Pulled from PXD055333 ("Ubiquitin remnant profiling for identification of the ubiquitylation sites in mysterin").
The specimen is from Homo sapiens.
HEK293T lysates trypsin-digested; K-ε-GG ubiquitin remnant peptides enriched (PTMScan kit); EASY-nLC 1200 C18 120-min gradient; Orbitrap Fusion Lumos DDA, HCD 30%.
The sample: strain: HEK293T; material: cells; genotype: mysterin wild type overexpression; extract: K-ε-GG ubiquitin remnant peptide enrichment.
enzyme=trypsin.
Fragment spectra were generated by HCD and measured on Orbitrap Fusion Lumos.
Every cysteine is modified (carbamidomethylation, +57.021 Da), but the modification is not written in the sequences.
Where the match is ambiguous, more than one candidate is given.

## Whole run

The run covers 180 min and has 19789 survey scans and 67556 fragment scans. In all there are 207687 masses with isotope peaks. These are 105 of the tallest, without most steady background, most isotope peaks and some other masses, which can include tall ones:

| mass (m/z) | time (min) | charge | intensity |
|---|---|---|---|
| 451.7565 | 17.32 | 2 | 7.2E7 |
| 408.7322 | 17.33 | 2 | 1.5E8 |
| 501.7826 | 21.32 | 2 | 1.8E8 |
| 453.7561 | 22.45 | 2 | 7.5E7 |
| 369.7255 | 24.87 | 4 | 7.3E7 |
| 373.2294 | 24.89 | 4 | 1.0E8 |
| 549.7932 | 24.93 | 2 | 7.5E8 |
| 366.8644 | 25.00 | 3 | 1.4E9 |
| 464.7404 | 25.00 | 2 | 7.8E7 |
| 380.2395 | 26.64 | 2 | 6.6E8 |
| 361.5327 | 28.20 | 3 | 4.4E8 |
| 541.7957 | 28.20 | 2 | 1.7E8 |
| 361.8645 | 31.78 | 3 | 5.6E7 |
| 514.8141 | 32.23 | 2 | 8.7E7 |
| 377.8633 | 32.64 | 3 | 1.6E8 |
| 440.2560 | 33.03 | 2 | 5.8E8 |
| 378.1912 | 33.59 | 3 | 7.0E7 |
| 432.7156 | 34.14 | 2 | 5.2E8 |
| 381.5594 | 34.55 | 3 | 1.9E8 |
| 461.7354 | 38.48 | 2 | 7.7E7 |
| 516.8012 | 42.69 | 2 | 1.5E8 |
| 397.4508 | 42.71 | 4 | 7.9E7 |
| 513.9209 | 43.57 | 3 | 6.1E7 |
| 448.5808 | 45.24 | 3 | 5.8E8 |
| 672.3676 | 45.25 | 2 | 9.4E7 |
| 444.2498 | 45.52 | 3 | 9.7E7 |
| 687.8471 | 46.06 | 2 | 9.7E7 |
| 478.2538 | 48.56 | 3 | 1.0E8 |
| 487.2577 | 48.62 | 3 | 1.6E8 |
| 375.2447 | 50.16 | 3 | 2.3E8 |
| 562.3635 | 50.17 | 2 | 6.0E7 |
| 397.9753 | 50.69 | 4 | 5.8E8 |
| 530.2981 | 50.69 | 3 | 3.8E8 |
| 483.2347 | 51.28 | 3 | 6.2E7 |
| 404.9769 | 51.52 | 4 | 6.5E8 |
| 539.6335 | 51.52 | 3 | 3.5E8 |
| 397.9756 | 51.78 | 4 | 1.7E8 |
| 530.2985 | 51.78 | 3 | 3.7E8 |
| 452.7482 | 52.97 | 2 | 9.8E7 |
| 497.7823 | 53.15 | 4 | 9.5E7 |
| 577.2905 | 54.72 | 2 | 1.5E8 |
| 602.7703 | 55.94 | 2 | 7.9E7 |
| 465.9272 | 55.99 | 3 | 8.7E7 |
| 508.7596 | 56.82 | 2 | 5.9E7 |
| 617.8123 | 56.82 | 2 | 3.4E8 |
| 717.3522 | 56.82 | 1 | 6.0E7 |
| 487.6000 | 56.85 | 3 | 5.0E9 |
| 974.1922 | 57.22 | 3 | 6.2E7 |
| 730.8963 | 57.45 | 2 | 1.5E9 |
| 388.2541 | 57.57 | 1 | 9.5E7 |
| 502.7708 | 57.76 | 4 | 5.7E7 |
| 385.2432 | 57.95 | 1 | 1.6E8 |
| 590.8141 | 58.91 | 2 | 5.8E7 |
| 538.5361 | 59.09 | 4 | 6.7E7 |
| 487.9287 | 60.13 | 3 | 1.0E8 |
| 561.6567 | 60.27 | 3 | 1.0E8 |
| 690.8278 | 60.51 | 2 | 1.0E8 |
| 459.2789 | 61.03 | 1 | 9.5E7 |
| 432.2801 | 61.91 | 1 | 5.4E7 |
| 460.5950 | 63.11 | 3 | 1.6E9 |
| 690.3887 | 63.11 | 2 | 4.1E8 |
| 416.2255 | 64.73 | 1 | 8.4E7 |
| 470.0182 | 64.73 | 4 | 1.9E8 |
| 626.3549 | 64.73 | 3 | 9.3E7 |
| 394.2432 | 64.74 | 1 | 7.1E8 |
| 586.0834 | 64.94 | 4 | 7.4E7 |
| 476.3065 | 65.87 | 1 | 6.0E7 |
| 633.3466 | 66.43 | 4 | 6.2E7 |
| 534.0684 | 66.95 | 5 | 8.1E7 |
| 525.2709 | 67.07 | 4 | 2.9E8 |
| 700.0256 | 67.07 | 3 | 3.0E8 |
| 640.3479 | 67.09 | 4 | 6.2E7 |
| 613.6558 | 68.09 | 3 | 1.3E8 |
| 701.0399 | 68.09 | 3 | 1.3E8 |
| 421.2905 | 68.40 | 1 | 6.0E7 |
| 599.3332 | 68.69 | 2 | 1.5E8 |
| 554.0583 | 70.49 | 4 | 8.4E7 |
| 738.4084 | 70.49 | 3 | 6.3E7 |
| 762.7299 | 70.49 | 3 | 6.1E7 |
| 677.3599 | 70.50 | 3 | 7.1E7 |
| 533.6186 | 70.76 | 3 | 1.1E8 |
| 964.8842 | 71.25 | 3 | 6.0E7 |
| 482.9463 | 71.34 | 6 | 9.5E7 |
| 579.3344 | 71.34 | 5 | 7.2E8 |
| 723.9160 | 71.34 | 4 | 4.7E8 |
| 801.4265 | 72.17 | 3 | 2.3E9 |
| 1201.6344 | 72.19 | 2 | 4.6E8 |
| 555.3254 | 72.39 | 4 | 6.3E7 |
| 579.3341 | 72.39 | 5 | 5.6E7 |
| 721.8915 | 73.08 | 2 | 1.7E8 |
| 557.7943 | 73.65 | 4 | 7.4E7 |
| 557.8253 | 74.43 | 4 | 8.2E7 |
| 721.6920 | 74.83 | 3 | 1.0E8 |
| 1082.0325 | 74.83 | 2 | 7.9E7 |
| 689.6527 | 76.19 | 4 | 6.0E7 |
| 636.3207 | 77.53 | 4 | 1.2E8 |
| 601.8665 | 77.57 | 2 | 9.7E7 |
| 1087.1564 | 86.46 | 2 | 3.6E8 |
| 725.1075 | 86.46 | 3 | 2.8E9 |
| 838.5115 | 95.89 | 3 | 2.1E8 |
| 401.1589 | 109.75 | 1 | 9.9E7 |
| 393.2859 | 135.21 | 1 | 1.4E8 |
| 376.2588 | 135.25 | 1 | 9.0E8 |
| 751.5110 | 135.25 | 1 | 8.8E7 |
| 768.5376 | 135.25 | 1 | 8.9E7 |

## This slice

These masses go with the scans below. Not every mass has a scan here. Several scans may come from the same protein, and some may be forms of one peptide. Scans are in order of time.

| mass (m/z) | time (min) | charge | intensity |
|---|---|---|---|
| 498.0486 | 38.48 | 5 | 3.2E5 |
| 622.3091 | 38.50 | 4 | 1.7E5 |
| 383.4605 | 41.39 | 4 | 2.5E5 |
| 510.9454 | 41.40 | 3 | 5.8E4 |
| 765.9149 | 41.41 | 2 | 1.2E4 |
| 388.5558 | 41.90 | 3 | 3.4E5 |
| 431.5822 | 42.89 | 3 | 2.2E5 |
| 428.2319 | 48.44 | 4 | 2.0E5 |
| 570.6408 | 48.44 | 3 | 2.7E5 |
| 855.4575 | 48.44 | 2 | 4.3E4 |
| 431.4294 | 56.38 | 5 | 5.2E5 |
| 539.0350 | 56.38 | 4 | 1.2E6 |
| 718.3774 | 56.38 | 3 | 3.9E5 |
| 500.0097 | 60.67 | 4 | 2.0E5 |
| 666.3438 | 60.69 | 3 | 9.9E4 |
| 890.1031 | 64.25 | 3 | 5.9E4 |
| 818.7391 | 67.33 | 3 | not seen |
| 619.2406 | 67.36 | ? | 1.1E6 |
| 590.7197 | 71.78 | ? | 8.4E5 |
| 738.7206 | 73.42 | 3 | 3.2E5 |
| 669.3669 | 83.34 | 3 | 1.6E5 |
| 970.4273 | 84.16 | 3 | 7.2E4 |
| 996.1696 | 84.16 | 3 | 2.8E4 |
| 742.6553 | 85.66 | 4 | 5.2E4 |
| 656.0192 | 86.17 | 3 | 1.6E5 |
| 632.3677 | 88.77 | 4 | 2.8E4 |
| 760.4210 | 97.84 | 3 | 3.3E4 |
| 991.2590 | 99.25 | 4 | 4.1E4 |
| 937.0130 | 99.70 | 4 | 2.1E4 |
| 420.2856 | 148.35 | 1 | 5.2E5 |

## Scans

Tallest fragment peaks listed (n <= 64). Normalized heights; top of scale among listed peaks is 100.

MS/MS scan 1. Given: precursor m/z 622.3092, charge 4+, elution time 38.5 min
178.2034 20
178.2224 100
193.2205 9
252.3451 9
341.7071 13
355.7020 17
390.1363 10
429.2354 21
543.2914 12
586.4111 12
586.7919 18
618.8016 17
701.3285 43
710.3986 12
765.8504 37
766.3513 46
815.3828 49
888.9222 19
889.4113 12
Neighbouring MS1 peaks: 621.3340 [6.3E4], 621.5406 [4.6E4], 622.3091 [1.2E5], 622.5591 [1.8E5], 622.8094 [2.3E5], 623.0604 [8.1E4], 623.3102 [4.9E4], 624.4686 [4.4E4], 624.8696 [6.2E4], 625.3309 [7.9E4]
Suggested sequence: K[GG]KTTHFVEGGDAGNREDQINR - 75% / KK[GG]TTHFVEGGDAGNREDQINR - 15%
From: Large ribosomal subunit protein uL30 (RPL7, P18124)
Peak identities for the first candidate:
  586.7919 y10^2
  701.3285 y13^2
  765.8504 y14^2
  815.3828 y15^2
  888.9222 y16^2
  710.3986 b5
  355.7020 b5^2
  429.2354 b6^2
  543.2914 b8^2
  766.3513 y14^2 isotope

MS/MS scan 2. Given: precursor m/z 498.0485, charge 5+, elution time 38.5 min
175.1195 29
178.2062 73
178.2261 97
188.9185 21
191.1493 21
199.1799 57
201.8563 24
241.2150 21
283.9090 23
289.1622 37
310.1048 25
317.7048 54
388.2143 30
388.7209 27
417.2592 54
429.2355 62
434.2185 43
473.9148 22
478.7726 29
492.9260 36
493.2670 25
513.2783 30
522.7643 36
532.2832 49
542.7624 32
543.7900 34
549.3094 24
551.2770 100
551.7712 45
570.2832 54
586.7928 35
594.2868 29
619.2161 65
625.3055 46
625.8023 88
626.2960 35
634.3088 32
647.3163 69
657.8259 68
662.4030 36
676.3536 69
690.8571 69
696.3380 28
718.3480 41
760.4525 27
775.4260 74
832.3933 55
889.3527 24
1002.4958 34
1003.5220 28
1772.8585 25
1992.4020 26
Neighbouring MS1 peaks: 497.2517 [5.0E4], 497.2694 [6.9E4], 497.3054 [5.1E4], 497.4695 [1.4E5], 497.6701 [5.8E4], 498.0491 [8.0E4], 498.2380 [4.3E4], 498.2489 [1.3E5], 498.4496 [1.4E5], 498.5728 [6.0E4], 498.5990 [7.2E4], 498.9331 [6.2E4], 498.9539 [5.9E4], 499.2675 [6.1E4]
Suggested sequence: K[GG]KTTHFVEGGDAGNREDQINR - 60% / KK[GG]TTHFVEGGDAGNREDQINR - 30%
From: Large ribosomal subunit protein uL30 (RPL7, P18124)
Peak identities for the first candidate:
  175.1195 y1
  289.1622 y2
  522.7643 y8^2
  551.2770 y9^2
  586.7928 y10^2
  429.2355 b6^2
  478.7726 b7^2
  657.8259 b11^2
  513.2783 y4-NH3
  542.7624 y9-NH3^2

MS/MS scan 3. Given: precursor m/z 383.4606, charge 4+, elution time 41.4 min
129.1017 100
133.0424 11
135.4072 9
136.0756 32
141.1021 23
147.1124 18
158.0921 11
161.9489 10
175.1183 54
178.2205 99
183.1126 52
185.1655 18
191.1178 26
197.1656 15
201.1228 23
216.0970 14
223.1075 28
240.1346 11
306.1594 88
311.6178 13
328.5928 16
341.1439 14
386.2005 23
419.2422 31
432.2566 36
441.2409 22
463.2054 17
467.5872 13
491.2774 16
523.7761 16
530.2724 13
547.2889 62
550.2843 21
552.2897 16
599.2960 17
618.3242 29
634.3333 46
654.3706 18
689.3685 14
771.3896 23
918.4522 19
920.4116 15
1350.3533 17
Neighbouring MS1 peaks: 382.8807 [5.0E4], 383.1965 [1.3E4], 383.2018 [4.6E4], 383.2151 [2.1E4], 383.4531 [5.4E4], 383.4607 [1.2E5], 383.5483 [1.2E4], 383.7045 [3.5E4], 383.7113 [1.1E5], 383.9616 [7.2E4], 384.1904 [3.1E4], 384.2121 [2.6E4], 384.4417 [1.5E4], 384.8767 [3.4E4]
Suggested sequence: KIEK[GG]FHSQLMR - 70% / K[GG]IEKFHSQLMR - 25%
From: Signal recognition particle 9 kDa protein (SRP9, P49458)
Peak identities for the first candidate:
  175.1183 y1
  306.1594 y2
  419.2422 y3
  634.3333 y5
  771.3896 y6
  386.2005 y6^2
  918.4522 y7
  158.0921 y1-NH3
  530.2724 y4-NH3

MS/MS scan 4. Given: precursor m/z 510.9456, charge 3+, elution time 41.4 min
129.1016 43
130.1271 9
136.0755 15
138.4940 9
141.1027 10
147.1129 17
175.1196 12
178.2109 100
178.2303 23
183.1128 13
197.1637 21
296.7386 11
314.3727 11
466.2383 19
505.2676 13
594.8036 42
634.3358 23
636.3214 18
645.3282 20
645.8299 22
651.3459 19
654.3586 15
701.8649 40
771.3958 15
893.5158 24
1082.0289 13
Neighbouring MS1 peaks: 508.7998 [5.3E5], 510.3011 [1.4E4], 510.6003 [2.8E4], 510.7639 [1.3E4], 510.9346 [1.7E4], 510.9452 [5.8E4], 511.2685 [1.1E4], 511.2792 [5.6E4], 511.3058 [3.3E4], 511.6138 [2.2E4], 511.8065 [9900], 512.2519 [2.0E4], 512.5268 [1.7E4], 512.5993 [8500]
Suggested sequence: KIEK[GG]FHSQLMR - 99%
From: Signal recognition particle 9 kDa protein (SRP9, P49458)
Peak identities:
  175.1196 y1
  634.3358 y5
  771.3958 y6
  645.3282 y9^2
  701.8649 y10^2
  636.3214 y9-H2O^2
  505.2676 precursor-NH3^3
  645.8299 y9^2 isotope

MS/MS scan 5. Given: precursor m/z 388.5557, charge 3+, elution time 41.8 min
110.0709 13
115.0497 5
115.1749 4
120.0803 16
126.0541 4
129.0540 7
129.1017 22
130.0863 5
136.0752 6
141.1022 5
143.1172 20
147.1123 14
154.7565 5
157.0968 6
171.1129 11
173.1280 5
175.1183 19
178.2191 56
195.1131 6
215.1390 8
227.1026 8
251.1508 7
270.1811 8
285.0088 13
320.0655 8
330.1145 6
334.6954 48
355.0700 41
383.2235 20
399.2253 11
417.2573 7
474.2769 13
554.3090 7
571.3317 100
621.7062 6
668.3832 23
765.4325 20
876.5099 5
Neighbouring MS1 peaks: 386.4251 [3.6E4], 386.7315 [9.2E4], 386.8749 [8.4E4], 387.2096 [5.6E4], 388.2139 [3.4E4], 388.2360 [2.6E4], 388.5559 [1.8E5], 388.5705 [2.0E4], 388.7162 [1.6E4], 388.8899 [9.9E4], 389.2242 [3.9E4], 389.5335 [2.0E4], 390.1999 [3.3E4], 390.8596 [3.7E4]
Suggested sequence: VGLEPPPGK[GG]R - 99%
From: Cancer-related nucleoside-triphosphatase (NTPCR, Q9BSD7)
Peak identities:
  175.1183 y1
  417.2573 y2
  474.2769 y3
  571.3317 y4
  668.3832 y5
  334.6954 y5^2
  765.4325 y6
  383.2235 y6^2
  157.0968 b2
  270.1811 b3
  399.2253 b4
  554.3090 y4-NH3
  129.1017 a2
  143.1172 int(GL-CO)
  171.1129 int(GL)
  195.1131 int(PP)
  227.1026 int(EP)

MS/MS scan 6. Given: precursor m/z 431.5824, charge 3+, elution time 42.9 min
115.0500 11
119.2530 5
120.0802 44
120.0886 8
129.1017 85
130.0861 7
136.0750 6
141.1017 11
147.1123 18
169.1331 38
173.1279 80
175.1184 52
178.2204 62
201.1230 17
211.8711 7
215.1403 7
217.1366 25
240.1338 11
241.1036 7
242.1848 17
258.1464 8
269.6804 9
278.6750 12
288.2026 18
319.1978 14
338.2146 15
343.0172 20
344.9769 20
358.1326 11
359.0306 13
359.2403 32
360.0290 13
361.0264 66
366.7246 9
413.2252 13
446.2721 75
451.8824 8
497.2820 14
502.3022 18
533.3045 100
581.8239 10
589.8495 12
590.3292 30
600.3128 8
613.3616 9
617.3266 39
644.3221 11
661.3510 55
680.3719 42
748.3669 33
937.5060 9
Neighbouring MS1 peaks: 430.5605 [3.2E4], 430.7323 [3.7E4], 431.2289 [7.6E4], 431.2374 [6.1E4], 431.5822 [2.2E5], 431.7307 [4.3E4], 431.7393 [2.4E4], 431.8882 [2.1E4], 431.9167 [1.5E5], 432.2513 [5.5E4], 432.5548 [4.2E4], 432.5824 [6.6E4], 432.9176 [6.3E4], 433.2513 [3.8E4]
Suggested sequence: LKEK[GG]FSSALR - 80% / LK[GG]EKFSSALR - 20%
From: General transcription factor 3C polypeptide 1 (GTF3C1, Q12789)
Peak identities for the first candidate:
  175.1184 y1
  288.2026 y2
  359.2403 y3
  446.2721 y4
  533.3045 y5
  680.3719 y6
  590.3292 y9^2
  242.1848 b2
  613.3616 b4
  258.1464 y5-H2O^2
  120.0802 imm. F

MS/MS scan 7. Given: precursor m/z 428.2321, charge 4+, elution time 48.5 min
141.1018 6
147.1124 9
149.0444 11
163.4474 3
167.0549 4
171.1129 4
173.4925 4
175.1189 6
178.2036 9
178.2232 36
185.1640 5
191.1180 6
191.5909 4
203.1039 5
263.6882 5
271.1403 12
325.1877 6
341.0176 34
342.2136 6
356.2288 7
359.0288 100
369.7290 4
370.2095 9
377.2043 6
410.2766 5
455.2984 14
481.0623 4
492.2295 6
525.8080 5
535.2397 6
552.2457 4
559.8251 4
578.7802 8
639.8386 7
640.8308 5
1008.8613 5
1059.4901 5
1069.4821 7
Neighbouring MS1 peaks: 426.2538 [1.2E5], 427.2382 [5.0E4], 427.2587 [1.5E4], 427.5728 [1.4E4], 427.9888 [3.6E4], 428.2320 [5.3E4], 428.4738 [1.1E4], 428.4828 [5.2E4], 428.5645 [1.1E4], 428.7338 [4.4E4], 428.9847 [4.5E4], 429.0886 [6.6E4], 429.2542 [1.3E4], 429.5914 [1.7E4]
Suggested sequence: LK[GG]VVPTTDHIDTEK - 90%
From: TIP41-like protein (TIPRL, O75663)
Peak identities:
  147.1124 y1
  377.2043 y3
  492.2295 y4
  1059.4901 y9
  578.7802 y10^2
  356.2288 b2
  455.2984 b3

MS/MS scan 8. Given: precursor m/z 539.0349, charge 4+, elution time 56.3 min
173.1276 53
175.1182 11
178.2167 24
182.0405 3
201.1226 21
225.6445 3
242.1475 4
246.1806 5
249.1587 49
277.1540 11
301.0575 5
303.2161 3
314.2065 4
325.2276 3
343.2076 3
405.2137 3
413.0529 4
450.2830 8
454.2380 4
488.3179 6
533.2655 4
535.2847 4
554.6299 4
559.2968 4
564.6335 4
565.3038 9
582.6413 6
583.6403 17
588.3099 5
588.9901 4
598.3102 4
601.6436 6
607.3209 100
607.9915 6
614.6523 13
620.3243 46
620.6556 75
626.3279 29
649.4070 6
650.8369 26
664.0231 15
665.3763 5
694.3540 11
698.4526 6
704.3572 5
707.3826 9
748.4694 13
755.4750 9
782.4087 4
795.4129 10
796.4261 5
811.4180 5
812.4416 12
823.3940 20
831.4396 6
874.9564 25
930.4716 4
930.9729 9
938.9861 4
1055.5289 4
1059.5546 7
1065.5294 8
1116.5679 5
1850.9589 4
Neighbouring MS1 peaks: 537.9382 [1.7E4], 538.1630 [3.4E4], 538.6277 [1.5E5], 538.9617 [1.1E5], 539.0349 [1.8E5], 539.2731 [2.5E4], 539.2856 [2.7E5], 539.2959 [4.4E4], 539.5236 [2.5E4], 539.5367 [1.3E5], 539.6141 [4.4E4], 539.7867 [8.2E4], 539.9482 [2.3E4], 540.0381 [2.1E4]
Suggested sequence: YLQSVRPLMK[GG]EEDFKR - 99%
From: Carnitine O-palmitoyltransferase 1, liver isoform (CPT1A, P50416)
Peak identities:
  175.1182 y1
  303.2161 y2
  450.2830 y3
  225.6445 y3^2
  565.3038 y4
  694.3540 y5
  823.3940 y6
  1065.5294 y7
  533.2655 y7^2
  831.4396 y12^2
  554.6299 y12^3
  874.9564 y13^2
  583.6403 y13^3
  938.9861 y14^2
  626.3279 y14^3
  664.0231 y15^3
  277.1540 b2
  405.2137 b3
  930.4716 y14-NH3^2
  249.1587 a2
  343.2076 int(SVR)
  930.9729 y14-NH3^2 isotope

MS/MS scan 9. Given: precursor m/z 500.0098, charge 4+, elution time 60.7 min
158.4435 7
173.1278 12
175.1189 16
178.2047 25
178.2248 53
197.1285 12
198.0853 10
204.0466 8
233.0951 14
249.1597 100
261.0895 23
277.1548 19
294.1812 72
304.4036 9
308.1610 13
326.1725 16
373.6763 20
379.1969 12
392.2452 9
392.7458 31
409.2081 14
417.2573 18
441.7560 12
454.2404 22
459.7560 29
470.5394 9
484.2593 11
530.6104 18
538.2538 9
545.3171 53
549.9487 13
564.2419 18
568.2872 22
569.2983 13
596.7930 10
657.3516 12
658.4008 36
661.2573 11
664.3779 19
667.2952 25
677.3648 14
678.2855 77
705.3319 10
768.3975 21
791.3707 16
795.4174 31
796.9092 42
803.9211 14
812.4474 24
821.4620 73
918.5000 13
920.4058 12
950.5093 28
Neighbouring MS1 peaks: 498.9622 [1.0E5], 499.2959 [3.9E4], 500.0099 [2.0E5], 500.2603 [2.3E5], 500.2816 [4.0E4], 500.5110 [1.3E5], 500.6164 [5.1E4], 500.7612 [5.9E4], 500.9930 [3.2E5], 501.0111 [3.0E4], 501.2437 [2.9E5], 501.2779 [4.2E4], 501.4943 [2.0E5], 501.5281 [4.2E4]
Relative to scan 8, the neutral mass is about 156.10 Da lighter. Shared peaks include that scan's b2. Moved by the same mass, divided by the ion's charge: that scan's y3 to 294.1812 (y2 here), y4 to 409.2081 (y3 here), y5 to 538.2538 (y4 here), y6 to 667.2952 (y5 here), y13^2 to 796.9092 (y12^2 here).
Suggested sequence: YLQSVRPLMK[GG]EEDFK - 90%
From: Carnitine O-palmitoyltransferase 1, liver isoform (CPT1A, P50416)
Peak identities:
  294.1812 y2
  409.2081 y3
  538.2538 y4
  667.2952 y5
  796.9092 y12^2
  277.1548 b2
  657.3516 b10-NH3^2
  249.1597 a2

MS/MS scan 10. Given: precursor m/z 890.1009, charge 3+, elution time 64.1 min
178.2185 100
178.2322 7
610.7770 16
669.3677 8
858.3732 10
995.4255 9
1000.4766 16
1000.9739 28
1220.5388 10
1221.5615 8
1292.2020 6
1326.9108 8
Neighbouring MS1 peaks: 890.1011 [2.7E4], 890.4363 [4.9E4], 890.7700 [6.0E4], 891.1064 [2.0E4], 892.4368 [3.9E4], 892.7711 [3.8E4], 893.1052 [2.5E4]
Suggested sequence: SPLEK[GG]PHN[Deamidated]GLLFPQHGDYQYGR - 60%
From: Solute carrier family 35 member E1 (SLC35E1, Q96K37), if the peptide is right
Peak identities:
  858.3732 y7
  995.4255 y8
  1220.5388 y10
  610.7770 y10^2
  1000.4766 y17^2
  669.3677 b5
  1000.9739 y17^2 isotope

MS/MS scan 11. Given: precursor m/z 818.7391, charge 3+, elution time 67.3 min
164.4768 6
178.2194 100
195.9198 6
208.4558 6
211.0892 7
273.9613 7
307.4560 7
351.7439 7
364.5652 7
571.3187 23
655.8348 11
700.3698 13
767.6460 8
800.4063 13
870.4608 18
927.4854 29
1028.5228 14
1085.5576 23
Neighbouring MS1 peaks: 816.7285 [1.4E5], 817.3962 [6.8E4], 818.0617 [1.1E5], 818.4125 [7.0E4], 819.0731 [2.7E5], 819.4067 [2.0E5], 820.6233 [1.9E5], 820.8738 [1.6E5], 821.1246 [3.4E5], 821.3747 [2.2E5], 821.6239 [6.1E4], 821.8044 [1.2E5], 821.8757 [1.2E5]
Suggested sequence: GCK[GG]GLGLGTEGPQGTGGLEPDLAR - 90%
From: E3 ubiquitin-protein ligase RNF31 (RNF31, Q96EP0)
Peak identities:
  571.3187 y5
  700.3698 y6
  870.4608 y8
  927.4854 y9
  1028.5228 y10
  1085.5576 y11
  655.8348 y13^2
  800.4063 b7

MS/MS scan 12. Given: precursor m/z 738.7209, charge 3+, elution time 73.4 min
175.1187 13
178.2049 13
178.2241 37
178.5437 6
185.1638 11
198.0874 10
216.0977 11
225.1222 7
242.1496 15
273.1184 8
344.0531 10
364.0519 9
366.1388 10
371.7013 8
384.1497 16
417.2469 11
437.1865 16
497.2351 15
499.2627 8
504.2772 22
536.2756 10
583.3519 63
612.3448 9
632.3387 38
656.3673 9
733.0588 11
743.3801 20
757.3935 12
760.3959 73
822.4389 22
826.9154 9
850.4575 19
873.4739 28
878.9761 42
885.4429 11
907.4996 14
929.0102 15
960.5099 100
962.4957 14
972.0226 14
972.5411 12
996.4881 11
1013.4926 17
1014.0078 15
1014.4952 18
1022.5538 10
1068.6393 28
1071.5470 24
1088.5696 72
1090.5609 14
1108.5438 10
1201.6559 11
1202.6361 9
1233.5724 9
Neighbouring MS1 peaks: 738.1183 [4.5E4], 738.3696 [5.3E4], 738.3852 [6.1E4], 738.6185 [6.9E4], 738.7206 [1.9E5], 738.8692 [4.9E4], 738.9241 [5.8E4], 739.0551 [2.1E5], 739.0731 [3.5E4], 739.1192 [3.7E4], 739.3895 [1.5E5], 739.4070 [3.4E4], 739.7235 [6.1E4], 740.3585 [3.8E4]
Suggested sequence: EGSQLK[GG]QQIQSIQQSIER - 99%
From: NHP2-like protein 1 (SNU13, P55769)
Peak identities:
  175.1187 y1
  417.2469 y3
  504.2772 y4
  632.3387 y5
  760.3959 y6
  873.4739 y7
  960.5099 y8
  1088.5696 y9
  1201.6559 y10
  850.4575 y13^2
  885.4429 b7
  1013.4926 b8
  1071.5470 y9-NH3
  536.2756 y9-NH3^2
  384.1497 b4-H2O
  497.2351 b5-H2O
  198.0874 int(SQ-H2O)
  216.0977 int(SQ)
  242.1496 int(QL)
  273.1184 int(GSQ)
  499.2627 int(K[GG]QQ)
  612.3448 int(QLK[GG]Q)
  1014.4952 b8 isotope

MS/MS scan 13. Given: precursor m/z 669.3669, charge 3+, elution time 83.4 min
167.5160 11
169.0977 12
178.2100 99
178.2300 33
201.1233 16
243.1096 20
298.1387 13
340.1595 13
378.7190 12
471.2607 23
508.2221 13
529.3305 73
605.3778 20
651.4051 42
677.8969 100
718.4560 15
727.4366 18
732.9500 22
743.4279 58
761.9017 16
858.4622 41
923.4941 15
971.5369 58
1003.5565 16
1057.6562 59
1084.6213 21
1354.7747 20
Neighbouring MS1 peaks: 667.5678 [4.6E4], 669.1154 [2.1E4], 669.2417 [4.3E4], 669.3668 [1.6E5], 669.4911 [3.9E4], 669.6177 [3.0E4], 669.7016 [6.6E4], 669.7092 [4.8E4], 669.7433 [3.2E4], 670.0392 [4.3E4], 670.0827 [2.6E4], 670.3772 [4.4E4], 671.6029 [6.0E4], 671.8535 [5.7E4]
Suggested sequence: AGNFYVPAEPK[GG]LAFVIR - 90%
From: Large ribosomal subunit protein uL30 (RPL7, P18124)
Peak identities:
  605.3778 y5
  718.4560 y6
  1057.6562 y8
  529.3305 y8^2
  1354.7747 y11
  677.8969 y11^2
  727.4366 y12^2
  243.1096 b3
  298.1387 int(PAE)

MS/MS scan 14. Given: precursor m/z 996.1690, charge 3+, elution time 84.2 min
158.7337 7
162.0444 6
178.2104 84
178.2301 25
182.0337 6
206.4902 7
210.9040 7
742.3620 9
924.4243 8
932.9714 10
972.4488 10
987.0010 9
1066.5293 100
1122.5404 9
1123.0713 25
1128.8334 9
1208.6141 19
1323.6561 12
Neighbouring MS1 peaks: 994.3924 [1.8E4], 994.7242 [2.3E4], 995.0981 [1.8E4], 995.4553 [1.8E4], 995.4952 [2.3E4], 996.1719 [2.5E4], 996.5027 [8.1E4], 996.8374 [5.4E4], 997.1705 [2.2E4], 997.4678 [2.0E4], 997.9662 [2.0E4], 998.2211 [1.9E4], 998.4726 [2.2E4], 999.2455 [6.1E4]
Suggested sequence: EVVDEGLIPGDGLGAAGLDSSFYGHLK[GG]R - 60%
From: General transcription factor 3C polypeptide 1 (GTF3C1, Q12789), if the peptide is right
Peak identities:
  1208.6141 y9
  1066.5293 y20^2
  1123.0713 y21^2
  742.3620 b7

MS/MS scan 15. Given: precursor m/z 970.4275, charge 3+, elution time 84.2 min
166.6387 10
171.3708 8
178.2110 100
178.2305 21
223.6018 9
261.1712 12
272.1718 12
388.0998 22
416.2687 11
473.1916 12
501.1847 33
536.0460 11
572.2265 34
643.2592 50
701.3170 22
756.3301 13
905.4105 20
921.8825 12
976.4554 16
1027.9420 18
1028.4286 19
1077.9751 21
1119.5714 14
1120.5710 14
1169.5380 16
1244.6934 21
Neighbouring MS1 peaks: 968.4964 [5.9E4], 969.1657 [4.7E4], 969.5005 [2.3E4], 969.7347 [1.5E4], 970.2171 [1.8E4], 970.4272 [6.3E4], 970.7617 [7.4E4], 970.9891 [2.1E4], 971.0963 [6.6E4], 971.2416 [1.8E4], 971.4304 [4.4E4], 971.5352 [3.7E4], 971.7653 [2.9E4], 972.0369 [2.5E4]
Suggested sequence: [Acetyl]-DDDIAALVVDNGSGM[Oxidation]CK[GG]AGFAGDDAPR - 90%
From: Actin, cytoplasmic 1 (ACTB, P60709)
Peak identities:
  272.1718 y2
  701.3170 y7
  905.4105 y9
  976.4554 y10
  1027.9420 y19^2
  1169.5380 y22^2
  388.0998 b3
  501.1847 b4
  572.2265 b5
  643.2592 b6
  756.3301 b7
  473.1916 a4

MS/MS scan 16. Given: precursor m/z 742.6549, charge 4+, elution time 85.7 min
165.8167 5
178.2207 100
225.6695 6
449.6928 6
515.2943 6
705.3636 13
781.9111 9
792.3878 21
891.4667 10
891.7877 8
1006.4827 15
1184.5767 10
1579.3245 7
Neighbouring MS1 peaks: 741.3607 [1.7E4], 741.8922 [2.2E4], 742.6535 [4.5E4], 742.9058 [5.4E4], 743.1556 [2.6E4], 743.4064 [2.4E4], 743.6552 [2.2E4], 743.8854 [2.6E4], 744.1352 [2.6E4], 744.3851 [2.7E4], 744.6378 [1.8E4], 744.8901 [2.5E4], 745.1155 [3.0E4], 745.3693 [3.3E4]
Suggested sequence: IK[GG]VPTQIIWGKQDQVLDVSGADMLAK - 35% / IKVPTQIIWGK[GG]QDQVLDVSGADMLAK - 25%
From: Monoacylglycerol lipase ABHD6 (ABHD6, Q9BV23), if the peptide is right
Peak identities for the first candidate:
  705.3636 y7
  792.3878 y8
  891.4667 y9
  1006.4827 y10

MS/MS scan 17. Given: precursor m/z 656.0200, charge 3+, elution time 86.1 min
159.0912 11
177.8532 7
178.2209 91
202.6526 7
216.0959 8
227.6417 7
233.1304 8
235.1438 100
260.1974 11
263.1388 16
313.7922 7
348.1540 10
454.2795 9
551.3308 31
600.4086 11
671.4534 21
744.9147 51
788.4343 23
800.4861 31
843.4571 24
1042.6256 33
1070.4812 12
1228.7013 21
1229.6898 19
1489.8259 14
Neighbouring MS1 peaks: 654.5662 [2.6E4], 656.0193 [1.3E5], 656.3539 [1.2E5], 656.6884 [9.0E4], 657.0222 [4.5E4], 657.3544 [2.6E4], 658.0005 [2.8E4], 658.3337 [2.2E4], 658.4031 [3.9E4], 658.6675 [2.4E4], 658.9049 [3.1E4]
Suggested sequence: YVQSPYWK[GG]EALNILK - 99%
From: Protein furry homolog-like (FRYL, O94915)
Peak identities:
  260.1974 y2
  600.4086 y5
  671.4534 y6
  800.4861 y7
  1042.6256 y8
  1228.7013 y9
  744.9147 y11^2
  788.4343 y12^2
  263.1388 b2
  843.4571 y13-H2O^2
  235.1438 a2
  216.0959 int(QS)
  348.1540 int(SPY)
  159.0912 imm. W

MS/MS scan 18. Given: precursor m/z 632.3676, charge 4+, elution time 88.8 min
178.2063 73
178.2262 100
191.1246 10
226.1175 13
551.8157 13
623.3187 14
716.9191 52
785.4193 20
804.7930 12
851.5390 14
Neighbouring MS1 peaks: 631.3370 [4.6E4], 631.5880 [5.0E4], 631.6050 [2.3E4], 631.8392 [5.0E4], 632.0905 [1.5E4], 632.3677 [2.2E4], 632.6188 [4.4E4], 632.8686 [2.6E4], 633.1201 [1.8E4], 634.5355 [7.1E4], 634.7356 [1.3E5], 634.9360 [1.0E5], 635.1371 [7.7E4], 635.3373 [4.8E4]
Suggested sequence: LIQMLGEPLVPQLQDK[GG]VHLLK - 55% / LIQMLGEPLVPQLQDKVHLLK[GG] - 5%
From: SUMO-interacting motif-containing protein 1 (SIMC1, Q8NDZ2), if the peptide is right
Peak identities for the first candidate:
  851.5390 y6
  716.9191 y11^2
  785.4193 b7

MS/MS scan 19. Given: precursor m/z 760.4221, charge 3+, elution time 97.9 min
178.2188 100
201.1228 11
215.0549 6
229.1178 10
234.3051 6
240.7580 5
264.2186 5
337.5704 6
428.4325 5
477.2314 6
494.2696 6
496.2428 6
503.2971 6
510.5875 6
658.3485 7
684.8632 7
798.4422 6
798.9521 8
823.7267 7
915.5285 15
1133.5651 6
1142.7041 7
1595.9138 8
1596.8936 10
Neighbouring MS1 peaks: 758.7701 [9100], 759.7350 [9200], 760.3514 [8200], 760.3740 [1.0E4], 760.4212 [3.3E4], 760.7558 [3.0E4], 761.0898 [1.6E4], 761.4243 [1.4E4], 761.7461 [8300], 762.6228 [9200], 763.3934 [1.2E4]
Suggested sequence: EVLGDAVPDEILIEAVLK[GG]NK - 50% / EVLGDAVPDEILIEAVLKNK[GG] - 10%
From: HBS1-like protein (HBS1L, Q9Y450), if the peptide is right
Peak identities for the first candidate:
  503.2971 y3
  915.5285 y7
  1595.9138 y13
  798.4422 y13^2
  229.1178 b2
  496.2428 b5-H2O
  201.1228 a2

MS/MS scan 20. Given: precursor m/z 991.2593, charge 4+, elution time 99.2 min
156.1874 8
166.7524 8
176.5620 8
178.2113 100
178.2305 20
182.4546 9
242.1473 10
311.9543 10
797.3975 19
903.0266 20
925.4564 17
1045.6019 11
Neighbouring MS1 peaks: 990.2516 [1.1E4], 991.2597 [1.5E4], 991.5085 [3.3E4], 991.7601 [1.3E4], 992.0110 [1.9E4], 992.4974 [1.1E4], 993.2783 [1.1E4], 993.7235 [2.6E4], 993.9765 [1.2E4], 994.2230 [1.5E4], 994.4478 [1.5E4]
Suggested sequence: LK[GG]ELQGSAAVEKIPLIPSTPEEMSEMLQLCSYVR isolated at M+1 - 30% / LKELQGSAAVEK[GG]IPLIPSTPEEMSEMLQLCSYVR isolated at M+1 - 25%
From: Monoacylglycerol lipase ABHD6 (ABHD6, Q9BV23), if the peptide is right
Peak identities for the first candidate:
  797.3975 y6
  925.4564 y7
  903.0266 b16^2
  1045.6019 b19^2

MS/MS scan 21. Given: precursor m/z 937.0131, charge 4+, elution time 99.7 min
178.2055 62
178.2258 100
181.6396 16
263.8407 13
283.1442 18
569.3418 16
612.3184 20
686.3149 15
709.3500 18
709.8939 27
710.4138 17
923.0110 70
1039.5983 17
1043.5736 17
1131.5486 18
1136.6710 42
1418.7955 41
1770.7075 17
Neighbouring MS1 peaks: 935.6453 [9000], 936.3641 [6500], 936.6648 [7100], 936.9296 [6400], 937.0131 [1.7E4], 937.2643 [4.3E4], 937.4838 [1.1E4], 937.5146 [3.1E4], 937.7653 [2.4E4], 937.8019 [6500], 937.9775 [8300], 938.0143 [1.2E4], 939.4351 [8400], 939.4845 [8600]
Suggested sequence: ELSLTK[GG]EEELLFLQLPDTLPGQPPTQDIKPIK - 60%
From: DNA-directed RNA polymerase III subunit RPC4 (POLR3D, P05423), if the peptide is right
Peak identities:
  1039.5983 y9
  1136.6710 y10
  1418.7955 y13
  709.8939 y13^2
  923.0110 y17^2
  1043.5736 y19^2

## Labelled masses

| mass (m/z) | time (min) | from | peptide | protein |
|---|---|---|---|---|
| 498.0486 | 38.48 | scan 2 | K[GG]KTTHFVEGGDAGNREDQINR (site uncertain) | RPL7 |
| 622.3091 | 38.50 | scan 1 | K[GG]KTTHFVEGGDAGNREDQINR (site uncertain) | RPL7 |
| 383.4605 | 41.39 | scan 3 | KIEK[GG]FHSQLMR (site uncertain) | SRP9 |
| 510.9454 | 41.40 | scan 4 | KIEK[GG]FHSQLMR | SRP9 |
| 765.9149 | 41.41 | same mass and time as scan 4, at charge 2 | KIEK[GG]FHSQLMR | SRP9 |
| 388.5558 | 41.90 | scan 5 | VGLEPPPGK[GG]R | NTPCR |
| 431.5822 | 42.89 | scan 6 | LKEK[GG]FSSALR (site uncertain) | GTF3C1 |
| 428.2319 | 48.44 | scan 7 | LK[GG]VVPTTDHIDTEK | TIPRL |
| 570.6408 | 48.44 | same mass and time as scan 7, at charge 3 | LK[GG]VVPTTDHIDTEK | TIPRL |
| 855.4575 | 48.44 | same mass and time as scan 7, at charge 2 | LK[GG]VVPTTDHIDTEK | TIPRL |
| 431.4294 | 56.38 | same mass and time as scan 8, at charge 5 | YLQSVRPLMK[GG]EEDFKR | CPT1A |
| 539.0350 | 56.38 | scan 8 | YLQSVRPLMK[GG]EEDFKR | CPT1A |
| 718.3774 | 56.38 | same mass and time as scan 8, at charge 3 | YLQSVRPLMK[GG]EEDFKR | CPT1A |
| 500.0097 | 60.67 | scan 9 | YLQSVRPLMK[GG]EEDFK | CPT1A |
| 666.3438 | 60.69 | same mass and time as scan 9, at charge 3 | YLQSVRPLMK[GG]EEDFK | CPT1A |
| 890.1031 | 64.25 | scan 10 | SPLEK[GG]PHN[Deamidated]GLLFPQHGDYQYGR (uncertain) | SLC35E1, if the peptide is right |
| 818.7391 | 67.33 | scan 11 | GCK[GG]GLGLGTEGPQGTGGLEPDLAR | RNF31 |
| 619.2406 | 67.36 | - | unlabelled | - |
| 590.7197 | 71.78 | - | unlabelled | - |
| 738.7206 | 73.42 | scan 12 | EGSQLK[GG]QQIQSIQQSIER | SNU13 |
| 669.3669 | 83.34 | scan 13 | AGNFYVPAEPK[GG]LAFVIR | RPL7 |
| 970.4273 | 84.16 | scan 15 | [Acetyl]-DDDIAALVVDNGSGM[Oxidation]CK[GG]AGFAGDDAPR | ACTB |
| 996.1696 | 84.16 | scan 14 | EVVDEGLIPGDGLGAAGLDSSFYGHLK[GG]R (uncertain) | GTF3C1, if the peptide is right |
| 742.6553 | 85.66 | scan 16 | IK[GG]VPTQIIWGKQDQVLDVSGADMLAK (only a guess) | ABHD6, if the peptide is right |
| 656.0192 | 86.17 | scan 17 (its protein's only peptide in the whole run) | YVQSPYWK[GG]EALNILK | FRYL (rests on one peptide) |
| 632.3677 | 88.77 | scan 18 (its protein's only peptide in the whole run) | LIQMLGEPLVPQLQDK[GG]VHLLK (uncertain) | SIMC1, if the peptide is right (rests on one peptide) |
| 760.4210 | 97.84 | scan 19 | EVLGDAVPDEILIEAVLK[GG]NK (only a guess) | HBS1L, if the peptide is right |
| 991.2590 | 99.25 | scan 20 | LK[GG]ELQGSAAVEKIPLIPSTPEEMSEMLQLCSYVR isolated at M+1 (only a guess) | ABHD6, if the peptide is right |
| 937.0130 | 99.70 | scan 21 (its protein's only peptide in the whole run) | ELSLTK[GG]EEELLFLQLPDTLPGQPPTQDIKPIK (uncertain) | POLR3D, if the peptide is right (rests on one peptide) |
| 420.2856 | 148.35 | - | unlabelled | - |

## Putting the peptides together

- Scans 1, 2 and 13: 2 peptides of Large ribosomal subunit protein uL30 (RPL7, P18124). These scans cover residues 78-94 and 222-242 of its 248 residues.
- Scans 8 and 9: 2 peptides of Carnitine O-palmitoyltransferase 1, liver isoform (CPT1A, P50416). These scans cover residues 186-201 of its 773 residues.